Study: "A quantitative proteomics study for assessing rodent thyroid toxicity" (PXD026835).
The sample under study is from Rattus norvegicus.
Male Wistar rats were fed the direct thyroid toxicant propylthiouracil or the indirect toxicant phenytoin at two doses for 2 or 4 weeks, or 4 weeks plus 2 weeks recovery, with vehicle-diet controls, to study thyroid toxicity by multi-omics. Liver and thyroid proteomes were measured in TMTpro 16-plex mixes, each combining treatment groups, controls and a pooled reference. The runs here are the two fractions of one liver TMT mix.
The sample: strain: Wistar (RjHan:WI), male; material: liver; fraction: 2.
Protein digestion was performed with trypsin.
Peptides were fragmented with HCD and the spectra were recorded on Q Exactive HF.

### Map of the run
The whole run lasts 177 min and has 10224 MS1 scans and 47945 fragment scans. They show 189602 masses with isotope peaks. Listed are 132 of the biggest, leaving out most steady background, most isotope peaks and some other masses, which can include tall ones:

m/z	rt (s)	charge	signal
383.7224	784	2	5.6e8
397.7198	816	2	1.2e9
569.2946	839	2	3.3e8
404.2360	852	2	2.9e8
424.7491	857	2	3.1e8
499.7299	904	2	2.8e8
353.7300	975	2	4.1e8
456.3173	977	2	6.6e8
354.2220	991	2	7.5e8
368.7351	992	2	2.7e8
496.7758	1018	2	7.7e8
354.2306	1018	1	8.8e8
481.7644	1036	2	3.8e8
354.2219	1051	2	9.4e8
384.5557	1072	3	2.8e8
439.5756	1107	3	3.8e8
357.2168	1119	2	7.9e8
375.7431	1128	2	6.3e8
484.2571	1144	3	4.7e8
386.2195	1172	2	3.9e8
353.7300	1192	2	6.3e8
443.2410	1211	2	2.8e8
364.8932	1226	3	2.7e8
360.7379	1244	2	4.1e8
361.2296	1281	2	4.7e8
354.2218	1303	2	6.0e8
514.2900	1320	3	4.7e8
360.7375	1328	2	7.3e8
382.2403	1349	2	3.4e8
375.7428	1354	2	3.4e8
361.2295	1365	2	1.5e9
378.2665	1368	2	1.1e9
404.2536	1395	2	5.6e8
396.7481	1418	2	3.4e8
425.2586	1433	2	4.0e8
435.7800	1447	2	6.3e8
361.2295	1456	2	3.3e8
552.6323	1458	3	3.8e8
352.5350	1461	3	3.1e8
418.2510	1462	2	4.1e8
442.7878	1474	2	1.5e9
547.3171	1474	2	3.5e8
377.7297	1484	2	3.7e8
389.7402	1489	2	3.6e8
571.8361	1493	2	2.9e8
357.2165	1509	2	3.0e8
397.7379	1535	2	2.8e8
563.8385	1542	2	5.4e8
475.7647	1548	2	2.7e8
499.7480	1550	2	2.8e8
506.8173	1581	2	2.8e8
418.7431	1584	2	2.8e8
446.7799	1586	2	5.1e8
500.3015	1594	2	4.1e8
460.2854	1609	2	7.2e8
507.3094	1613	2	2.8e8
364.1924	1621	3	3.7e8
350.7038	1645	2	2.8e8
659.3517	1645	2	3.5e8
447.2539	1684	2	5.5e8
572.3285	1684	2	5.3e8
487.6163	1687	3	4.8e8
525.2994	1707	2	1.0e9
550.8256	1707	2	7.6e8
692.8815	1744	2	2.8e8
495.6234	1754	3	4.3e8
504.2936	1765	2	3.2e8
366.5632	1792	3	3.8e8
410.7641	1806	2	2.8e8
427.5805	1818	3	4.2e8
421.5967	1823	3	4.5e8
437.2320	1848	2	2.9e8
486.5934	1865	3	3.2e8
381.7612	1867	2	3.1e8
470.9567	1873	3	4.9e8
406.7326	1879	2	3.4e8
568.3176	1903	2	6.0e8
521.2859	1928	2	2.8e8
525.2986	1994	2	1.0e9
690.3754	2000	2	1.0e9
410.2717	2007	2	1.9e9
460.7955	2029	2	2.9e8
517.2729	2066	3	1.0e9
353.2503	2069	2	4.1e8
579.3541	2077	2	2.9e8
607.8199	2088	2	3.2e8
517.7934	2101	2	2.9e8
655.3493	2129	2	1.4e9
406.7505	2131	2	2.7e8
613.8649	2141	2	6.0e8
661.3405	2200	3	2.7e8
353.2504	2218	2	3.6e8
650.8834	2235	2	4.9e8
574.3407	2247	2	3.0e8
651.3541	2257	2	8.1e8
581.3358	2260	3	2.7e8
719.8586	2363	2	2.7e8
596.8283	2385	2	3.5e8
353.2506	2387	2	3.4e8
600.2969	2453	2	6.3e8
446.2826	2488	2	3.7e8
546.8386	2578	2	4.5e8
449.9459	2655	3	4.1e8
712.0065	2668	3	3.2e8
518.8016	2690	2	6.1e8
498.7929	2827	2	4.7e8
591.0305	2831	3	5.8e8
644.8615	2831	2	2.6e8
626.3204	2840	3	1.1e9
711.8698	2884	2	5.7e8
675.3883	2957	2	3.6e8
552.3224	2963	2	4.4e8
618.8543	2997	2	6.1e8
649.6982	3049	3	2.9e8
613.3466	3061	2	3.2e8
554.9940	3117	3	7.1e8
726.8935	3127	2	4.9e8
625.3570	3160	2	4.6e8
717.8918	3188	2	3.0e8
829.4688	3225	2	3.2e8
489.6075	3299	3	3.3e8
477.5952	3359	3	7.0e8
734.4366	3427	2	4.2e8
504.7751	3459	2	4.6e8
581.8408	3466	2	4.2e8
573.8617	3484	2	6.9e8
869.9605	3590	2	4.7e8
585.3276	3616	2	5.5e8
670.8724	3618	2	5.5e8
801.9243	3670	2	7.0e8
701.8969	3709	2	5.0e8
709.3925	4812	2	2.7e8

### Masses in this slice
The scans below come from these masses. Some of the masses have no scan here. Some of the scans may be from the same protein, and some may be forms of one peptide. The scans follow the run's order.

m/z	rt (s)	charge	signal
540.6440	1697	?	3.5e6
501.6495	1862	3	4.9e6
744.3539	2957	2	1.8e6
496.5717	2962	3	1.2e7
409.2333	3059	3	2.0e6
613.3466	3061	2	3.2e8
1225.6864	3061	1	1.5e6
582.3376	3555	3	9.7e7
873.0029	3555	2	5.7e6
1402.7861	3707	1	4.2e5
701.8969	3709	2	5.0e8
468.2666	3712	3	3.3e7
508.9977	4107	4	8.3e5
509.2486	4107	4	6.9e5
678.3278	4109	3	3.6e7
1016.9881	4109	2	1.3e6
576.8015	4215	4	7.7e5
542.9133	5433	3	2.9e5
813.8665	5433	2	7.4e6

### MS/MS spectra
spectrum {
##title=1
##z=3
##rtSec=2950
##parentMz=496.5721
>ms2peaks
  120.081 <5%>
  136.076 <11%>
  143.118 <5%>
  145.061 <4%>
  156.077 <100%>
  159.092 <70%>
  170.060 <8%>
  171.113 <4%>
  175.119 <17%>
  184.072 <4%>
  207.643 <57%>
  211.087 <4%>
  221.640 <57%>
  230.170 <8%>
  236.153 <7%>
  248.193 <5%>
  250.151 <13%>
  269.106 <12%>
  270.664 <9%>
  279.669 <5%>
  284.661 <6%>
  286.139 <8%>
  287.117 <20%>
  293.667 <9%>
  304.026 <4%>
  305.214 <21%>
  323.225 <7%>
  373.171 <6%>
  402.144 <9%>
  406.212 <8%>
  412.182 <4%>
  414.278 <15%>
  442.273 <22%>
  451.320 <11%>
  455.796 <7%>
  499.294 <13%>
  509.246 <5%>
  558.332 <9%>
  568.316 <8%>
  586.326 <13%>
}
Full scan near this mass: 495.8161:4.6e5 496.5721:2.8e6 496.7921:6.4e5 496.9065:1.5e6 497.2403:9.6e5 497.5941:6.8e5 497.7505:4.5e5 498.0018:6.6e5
ID: (+304.21)-HGSWGSGLDMH, probability 0.99
Source protein: Betaine--homocysteine S-methyltransferase 1 (Bhmt, O09171)
Assigned peaks: internal-GL-28 at 143.118, internal-GS at 145.061, y1 at 156.077, Imm-W at 159.092, internal-GL at 171.113, b1(2+) at 221.640, b2(2+) at 250.151, y2-18 at 269.106, b3-18(2+) at 284.661, internal-GLD at 286.139, y2 at 287.117, b3(2+) at 293.667, tag ion at 305.214, internal-SGLD at 373.171, y3 at 402.144, b5-18(2+) at 406.212, a1 at 414.278, b1 at 442.273, b2 at 499.294, a3 at 558.332, b3-18 at 568.316, b3 at 586.326

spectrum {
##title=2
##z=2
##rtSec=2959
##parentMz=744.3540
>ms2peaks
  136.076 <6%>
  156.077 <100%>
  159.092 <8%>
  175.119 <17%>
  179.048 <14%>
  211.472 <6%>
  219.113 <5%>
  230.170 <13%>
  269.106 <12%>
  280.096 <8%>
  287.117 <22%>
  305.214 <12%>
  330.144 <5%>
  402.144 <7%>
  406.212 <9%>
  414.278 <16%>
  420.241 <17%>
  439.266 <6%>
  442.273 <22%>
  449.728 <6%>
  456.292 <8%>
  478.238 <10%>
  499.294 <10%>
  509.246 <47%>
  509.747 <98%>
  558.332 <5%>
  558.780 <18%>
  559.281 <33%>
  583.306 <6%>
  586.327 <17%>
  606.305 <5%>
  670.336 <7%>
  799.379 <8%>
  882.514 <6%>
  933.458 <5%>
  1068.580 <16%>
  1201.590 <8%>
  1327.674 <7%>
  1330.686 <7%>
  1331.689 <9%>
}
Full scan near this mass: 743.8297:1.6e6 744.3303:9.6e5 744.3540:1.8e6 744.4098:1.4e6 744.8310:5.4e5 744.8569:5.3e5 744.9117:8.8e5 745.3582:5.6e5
The same neutral mass as scan 1, at another charge and at about the same time. Recurring here: scan 1's b1, b2, b3, y1, y2 and y3.
ID: (+304.21)-HGSWGSGLDMH, probability 0.99
Source protein: Betaine--homocysteine S-methyltransferase 1 (Bhmt, O09171)
Assigned peaks: y1 at 156.077, Imm-W at 159.092, y2-18 at 269.106, y2 at 287.117, tag ion at 305.214, y6(2+) at 330.144, y3 at 402.144, b5-18(2+) at 406.212, a1 at 414.278, b1 at 442.273, b6-18(2+) at 449.728, b7-18(2+) at 478.238, b2 at 499.294, a3 at 558.332, b3 at 586.327, b9 at 1201.590

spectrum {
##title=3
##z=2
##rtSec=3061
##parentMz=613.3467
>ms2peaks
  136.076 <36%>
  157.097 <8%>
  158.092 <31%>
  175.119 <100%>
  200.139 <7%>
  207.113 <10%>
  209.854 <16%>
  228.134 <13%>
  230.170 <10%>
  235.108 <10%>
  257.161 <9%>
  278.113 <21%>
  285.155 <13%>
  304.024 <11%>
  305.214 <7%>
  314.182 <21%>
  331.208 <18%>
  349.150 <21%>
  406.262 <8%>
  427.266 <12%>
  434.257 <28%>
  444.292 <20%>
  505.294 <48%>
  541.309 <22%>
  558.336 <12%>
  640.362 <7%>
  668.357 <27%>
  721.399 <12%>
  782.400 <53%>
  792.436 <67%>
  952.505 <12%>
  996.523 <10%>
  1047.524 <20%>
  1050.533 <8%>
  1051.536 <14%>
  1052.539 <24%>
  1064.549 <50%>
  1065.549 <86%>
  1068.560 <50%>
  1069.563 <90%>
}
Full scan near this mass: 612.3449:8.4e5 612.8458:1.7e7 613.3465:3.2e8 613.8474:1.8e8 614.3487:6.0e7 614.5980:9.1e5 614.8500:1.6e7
ID: (+304.21)-EAYNLGVR, probability 0.99
Source protein: Betaine--homocysteine S-methyltransferase 1 (Bhmt, O09171) (or a close relative)
Assigned peaks: Imm-Y at 136.076, internal-GV at 157.097, y1-17 at 158.092, y1 at 175.119, internal-NL-28 at 200.139, internal-AY-28 at 207.113, internal-NL at 228.134, internal-AY at 235.108, y2-17 at 257.161, internal-YN at 278.113, internal-NLG at 285.155, tag ion at 305.214, y3-17 at 314.182, y3 at 331.208, internal-AYN at 349.150, a1 at 406.262, y4-17 at 427.266, b1 at 434.257, y4 at 444.292, b2 at 505.294, y5-17 at 541.309, y5 at 558.336, a3 at 640.362, b3 at 668.357, y6 at 721.399, b4 at 782.400, y7 at 792.436, b6 at 952.505

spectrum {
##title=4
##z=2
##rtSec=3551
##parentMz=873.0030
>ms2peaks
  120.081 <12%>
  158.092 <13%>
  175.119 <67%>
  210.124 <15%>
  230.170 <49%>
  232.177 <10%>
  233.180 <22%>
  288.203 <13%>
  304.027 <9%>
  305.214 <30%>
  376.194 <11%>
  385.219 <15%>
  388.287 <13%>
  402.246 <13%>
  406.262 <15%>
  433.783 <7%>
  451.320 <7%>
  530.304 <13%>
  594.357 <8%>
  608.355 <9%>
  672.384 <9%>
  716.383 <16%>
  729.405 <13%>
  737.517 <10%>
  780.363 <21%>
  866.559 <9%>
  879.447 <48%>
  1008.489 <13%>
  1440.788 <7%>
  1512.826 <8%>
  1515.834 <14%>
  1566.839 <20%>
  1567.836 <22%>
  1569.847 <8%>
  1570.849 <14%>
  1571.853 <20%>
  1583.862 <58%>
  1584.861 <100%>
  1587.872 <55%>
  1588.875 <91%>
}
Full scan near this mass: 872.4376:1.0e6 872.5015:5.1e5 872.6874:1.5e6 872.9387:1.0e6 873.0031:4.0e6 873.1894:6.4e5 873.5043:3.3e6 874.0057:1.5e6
ID: (+304.21)-K(+304.21)EYWQNLR, probability 0.99
Source protein: Betaine--homocysteine S-methyltransferase 1 (Bhmt, O09171)
Assigned peaks: y1-17 at 158.092, y1 at 175.119, y2 at 288.203, tag ion at 305.214, y3-17 at 385.219, y3 at 402.246, y4 at 530.304, b4(2+) at 608.355, b5(2+) at 672.384, y5 at 716.383, b6(2+) at 729.405, b1 at 737.517, b2 at 866.559, y6 at 879.447, y7 at 1008.489, b6-17 at 1440.788

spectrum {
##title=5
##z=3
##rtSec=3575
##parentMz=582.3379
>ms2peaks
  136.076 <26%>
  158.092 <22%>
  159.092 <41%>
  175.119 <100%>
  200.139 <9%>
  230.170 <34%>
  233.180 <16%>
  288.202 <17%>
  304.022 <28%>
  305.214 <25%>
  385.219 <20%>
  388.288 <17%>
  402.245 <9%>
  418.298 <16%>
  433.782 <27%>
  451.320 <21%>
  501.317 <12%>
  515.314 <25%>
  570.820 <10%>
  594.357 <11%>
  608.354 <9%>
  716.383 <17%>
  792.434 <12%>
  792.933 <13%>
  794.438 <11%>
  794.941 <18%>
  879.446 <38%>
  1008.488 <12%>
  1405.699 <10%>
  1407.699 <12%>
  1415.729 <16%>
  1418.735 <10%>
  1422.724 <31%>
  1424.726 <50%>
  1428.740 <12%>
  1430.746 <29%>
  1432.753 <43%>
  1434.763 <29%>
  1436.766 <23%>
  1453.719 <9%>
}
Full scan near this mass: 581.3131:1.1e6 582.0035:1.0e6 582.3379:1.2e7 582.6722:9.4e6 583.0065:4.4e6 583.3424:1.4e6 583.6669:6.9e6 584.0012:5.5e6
The same neutral mass as scan 4, in a different charge state and at about the same time. Shared peaks include that scan's b4(2+), y1, y2, y3, y5, y6 and y7.
ID: (+304.21)-K(+304.21)EYWQNLR, probability 0.99
Source protein: Betaine--homocysteine S-methyltransferase 1 (Bhmt, O09171)
Assigned peaks: Imm-Y at 136.076, y1-17 at 158.092, Imm-W at 159.092, y1 at 175.119, y2 at 288.202, tag ion at 305.214, y3-17 at 385.219, y3 at 402.245, b2(2+) at 433.782, b3(2+) at 515.314, b4(2+) at 608.354, y5 at 716.383, y6 at 879.446, y7 at 1008.488

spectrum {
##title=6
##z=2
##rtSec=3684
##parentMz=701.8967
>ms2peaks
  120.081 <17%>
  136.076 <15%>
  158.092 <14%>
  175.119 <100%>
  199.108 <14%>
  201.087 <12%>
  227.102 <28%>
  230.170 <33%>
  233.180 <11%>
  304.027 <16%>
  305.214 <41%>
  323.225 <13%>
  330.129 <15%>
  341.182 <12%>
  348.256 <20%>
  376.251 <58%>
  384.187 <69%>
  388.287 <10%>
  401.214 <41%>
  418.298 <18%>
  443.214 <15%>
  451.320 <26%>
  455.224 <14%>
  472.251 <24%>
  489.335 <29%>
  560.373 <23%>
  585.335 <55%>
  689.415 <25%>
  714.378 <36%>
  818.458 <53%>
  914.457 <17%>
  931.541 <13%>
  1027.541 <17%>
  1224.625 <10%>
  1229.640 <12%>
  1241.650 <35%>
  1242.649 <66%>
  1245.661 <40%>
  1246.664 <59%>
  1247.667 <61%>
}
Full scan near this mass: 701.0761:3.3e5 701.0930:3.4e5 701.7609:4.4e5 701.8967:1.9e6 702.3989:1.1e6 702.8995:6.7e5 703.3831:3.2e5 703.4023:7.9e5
ID: (+304.21)-AIAEELAPER, probability 0.99
Source protein: Betaine--homocysteine S-methyltransferase 1 (Bhmt, O09171) (or a close relative)
Assigned peaks: y1-17 at 158.092, y1 at 175.119, internal-PE-28 at 199.108, internal-AE at 201.087, internal-PE at 227.102, tag ion at 305.214, internal-AEE at 330.129, a1 at 348.256, b1 at 376.251, y3-17 at 384.187, y3 at 401.214, internal-IAEE at 443.214, y4-17 at 455.224, y4 at 472.251, b2 at 489.335, b3 at 560.373, y5 at 585.335, b4 at 689.415, y6 at 714.378, b5 at 818.458, y8 at 914.457, b6 at 931.541, y9 at 1027.541

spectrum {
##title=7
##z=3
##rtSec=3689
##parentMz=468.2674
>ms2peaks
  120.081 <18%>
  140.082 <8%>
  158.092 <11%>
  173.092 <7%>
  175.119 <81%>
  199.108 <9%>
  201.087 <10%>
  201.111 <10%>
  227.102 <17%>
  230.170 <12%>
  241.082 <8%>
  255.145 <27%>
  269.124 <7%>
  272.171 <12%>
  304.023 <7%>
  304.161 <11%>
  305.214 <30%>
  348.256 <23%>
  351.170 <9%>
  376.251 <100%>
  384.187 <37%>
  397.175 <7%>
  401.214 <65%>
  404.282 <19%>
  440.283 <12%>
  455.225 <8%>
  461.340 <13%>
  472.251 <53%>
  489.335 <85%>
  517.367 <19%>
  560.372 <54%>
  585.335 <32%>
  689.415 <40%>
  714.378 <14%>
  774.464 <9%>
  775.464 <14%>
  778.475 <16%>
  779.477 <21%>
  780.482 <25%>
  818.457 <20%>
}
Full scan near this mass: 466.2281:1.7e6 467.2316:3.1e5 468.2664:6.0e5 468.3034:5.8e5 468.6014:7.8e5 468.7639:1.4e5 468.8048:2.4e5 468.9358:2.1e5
The same neutral mass as scan 6, in a different charge state and at about the same time. Recurring here: scan 6's b3, b4, b5, y1, y3, y4, y5 and y6.
ID: (+304.21)-AIAEELAPER, probability 0.99
Source protein: Betaine--homocysteine S-methyltransferase 1 (Bhmt, O09171) (or a close relative)
Assigned peaks: y1-17 at 158.092, internal-AE-28 at 173.092, y1 at 175.119, internal-PE-28 at 199.108, internal-AE at 201.087, y3(2+) at 201.111, internal-PE at 227.102, y2 at 304.161, tag ion at 305.214, a1 at 348.256, b1 at 376.251, y3-17 at 384.187, y3 at 401.214, y4-17 at 455.225, a2 at 461.340, y4 at 472.251, b2 at 489.335, b3 at 560.372, y5 at 585.335, b4 at 689.415, y6 at 714.378, b5 at 818.457

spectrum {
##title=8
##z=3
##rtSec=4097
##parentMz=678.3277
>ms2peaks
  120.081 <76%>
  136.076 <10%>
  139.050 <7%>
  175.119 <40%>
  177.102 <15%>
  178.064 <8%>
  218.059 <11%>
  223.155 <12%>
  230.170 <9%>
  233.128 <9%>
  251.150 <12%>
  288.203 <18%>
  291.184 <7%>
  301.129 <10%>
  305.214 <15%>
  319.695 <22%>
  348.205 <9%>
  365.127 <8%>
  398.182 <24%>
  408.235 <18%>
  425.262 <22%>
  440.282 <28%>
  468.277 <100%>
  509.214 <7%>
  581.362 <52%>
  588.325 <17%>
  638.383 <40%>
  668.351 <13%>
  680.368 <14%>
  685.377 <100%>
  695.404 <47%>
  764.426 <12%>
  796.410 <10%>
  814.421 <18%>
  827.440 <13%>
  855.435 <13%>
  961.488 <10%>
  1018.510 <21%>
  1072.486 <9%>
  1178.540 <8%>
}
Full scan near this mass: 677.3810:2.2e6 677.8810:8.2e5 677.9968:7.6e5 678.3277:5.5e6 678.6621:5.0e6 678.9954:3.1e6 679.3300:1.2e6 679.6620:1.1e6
ID: (+304.21)-YIGGC(+57.02)C(+57.02)GFEPYHIR, probability 0.99
Source protein: Betaine--homocysteine S-methyltransferase 1 (Bhmt, O09171) (or a close relative)
Assigned peaks: Imm-F at 120.081, Imm-Y at 136.076, y1 at 175.119, internal-GC(+57.02) at 218.059, internal-HI-28 at 223.155, internal-HI at 251.150, y2 at 288.203, internal-YH at 301.129, tag ion at 305.214, internal-C(+57.02)GF at 365.127, internal-PYH at 398.182, y3-17 at 408.235, y3 at 425.262, a1 at 440.282, b1 at 468.277, b2 at 581.362, y4 at 588.325, b3 at 638.383, y5-17 at 668.351, y5 at 685.377, b4 at 695.404, y6-18 at 796.410, y6 at 814.421, a5 at 827.440, b5 at 855.435, y7 at 961.488, y8 at 1018.510, b7 at 1072.486, y9 at 1178.540

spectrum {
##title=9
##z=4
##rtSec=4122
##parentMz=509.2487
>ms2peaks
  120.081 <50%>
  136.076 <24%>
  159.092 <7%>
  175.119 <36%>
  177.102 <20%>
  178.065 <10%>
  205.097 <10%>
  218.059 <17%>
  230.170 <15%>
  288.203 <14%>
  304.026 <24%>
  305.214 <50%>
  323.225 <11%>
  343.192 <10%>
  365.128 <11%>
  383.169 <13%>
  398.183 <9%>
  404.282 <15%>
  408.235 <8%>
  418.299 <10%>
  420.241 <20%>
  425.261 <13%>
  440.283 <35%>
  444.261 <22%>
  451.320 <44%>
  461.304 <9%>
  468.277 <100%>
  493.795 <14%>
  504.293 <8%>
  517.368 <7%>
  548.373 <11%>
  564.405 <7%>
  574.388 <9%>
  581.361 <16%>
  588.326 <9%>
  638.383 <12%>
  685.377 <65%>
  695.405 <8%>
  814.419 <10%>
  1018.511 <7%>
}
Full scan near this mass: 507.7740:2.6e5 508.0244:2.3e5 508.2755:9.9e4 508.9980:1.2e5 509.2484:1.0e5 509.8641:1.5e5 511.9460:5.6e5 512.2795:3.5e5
ID: (+304.21)-YIGGC(+57.02)C(+57.02)GFEPYHIR isolated at M+1, probability 0.99
Source protein: Betaine--homocysteine S-methyltransferase 1 (Bhmt, O09171) (or a close relative)
Assigned peaks: Imm-F at 120.081, Imm-Y at 136.076, y1 at 175.119, internal-GF-28 at 177.102, internal-GF at 205.097, internal-GC(+57.02) at 218.059, y2 at 288.203, tag ion at 305.214, y5(2+) at 343.192, internal-C(+57.02)GF at 365.128, internal-PYH at 398.183, y3-17 at 408.235, y3 at 425.261, a1 at 440.283, b1 at 468.277, b2 at 581.361, y4 at 588.326, b3 at 638.383, y5 at 685.377, b4 at 695.405, y6 at 814.419, y8 at 1018.511

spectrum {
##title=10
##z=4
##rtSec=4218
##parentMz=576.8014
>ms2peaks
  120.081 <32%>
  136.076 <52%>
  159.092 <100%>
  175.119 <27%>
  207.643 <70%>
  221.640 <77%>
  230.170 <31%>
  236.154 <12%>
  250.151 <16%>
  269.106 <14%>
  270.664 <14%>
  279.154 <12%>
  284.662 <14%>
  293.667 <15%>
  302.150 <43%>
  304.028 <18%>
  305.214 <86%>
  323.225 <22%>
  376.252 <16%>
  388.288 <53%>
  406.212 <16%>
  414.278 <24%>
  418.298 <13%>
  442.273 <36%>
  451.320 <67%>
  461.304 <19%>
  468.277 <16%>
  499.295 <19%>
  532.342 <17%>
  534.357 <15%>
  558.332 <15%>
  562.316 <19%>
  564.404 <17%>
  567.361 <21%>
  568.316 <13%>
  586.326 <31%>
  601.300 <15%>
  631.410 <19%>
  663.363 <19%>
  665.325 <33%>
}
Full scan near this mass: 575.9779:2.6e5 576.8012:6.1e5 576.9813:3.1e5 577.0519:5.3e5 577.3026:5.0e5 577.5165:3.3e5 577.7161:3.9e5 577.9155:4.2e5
Compared with scan 1, the neutral mass is about 816.48 Da heavier. The peaks in common include that scan's b1, b1(2+), b2, b2(2+), b3 and b3(2+).
ID: (+304.21)-HGSWGSGLDMHTK(+304.21)PW, probability 0.50; alternatively other, probability 0.50
Source protein: Betaine--homocysteine S-methyltransferase 1 (Bhmt, O09171), if the peptide is right
Assigned peaks: Imm-W at 159.092, b1(2+) at 221.640, b2(2+) at 250.151, b3-18(2+) at 284.662, b3(2+) at 293.667, y2 at 302.150, tag ion at 305.214, b5-18(2+) at 406.212, a1 at 414.278, b1 at 442.273, b2 at 499.295, a3 at 558.332, b3-18 at 568.316, b3 at 586.326, b9(2+) at 601.300, internal-TK(+304.21)P at 631.410

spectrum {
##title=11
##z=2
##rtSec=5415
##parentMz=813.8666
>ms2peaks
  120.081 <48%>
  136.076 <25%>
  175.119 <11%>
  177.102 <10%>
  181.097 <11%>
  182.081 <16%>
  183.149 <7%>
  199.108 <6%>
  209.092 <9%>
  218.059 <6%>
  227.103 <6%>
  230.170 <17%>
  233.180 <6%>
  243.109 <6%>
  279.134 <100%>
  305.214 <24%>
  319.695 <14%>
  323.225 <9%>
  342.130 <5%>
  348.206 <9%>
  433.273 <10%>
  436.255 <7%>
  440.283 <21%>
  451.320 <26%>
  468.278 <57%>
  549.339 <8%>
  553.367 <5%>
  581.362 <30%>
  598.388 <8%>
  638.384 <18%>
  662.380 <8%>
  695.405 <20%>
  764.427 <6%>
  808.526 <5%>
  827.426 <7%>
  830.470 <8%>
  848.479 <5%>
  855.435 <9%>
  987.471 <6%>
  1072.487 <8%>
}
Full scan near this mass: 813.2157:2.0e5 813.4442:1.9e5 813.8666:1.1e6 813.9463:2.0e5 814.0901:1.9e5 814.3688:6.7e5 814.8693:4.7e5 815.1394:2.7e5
Against scan 8, this peptide measures about 406.24 Da lighter. The peaks in common include that scan's b1, b2, b3, b4, b5 and b7. Shifted by that mass: that scan's y4 to 182.081 (y1 here), y5 to 279.134 (y2 here).
ID: (+304.21)-YIGGC(+57.02)C(+57.02)GFEPY, probability 0.99
Source protein: Betaine--homocysteine S-methyltransferase 1 (Bhmt, O09171) (or a close relative)
Assigned peaks: Imm-F at 120.081, Imm-Y at 136.076, y1 at 182.081, internal-EP-28 at 199.108, internal-EP-18 at 209.092, internal-GC(+57.02) at 218.059, internal-EP at 227.103, y2 at 279.134, tag ion at 305.214, a1 at 440.283, b1 at 468.278, a2 at 553.367, b2 at 581.362, b3 at 638.384, b4 at 695.405, b5 at 855.435, b7 at 1072.487

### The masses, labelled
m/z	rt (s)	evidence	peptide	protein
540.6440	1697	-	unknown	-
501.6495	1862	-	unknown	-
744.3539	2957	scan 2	(+304.21)-HGSWGSGLDMH	Bhmt
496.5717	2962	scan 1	(+304.21)-HGSWGSGLDMH	Bhmt
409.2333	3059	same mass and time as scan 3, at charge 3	(+304.21)-EAYNLGVR	Bhmt (or a close relative)
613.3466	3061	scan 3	(+304.21)-EAYNLGVR	Bhmt (or a close relative)
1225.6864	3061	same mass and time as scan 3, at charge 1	(+304.21)-EAYNLGVR	Bhmt (or a close relative)
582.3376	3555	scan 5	(+304.21)-K(+304.21)EYWQNLR	Bhmt
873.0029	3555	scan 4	(+304.21)-K(+304.21)EYWQNLR	Bhmt
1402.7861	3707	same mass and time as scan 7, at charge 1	(+304.21)-AIAEELAPER	Bhmt (or a close relative)
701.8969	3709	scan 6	(+304.21)-AIAEELAPER	Bhmt (or a close relative)
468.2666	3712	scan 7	(+304.21)-AIAEELAPER	Bhmt (or a close relative)
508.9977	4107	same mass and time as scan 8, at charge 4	(+304.21)-YIGGC(+57.02)C(+57.02)GFEPYHIR	Bhmt (or a close relative)
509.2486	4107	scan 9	(+304.21)-YIGGC(+57.02)C(+57.02)GFEPYHIR isolated at M+1	Bhmt (or a close relative)
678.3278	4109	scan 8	(+304.21)-YIGGC(+57.02)C(+57.02)GFEPYHIR	Bhmt (or a close relative)
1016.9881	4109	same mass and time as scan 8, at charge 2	(+304.21)-YIGGC(+57.02)C(+57.02)GFEPYHIR	Bhmt (or a close relative)
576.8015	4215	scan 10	(+304.21)-HGSWGSGLDMHTK(+304.21)PW (uncertain)	Bhmt, if the peptide is right
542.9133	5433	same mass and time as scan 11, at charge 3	(+304.21)-YIGGC(+57.02)C(+57.02)GFEPY	Bhmt (or a close relative)
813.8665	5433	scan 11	(+304.21)-YIGGC(+57.02)C(+57.02)GFEPY	Bhmt (or a close relative)

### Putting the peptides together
- Scans 1, 2, 3, 4, 5, 6, 7, 8, 9 and 11: 6 peptides of Betaine--homocysteine S-methyltransferase 1 (Bhmt, O09171). These scans cover residues 287-318, 328-338 and 349-356 of its 407 residues. 4 of the peptides could also come from a close relative. Scan 10 may belong here too.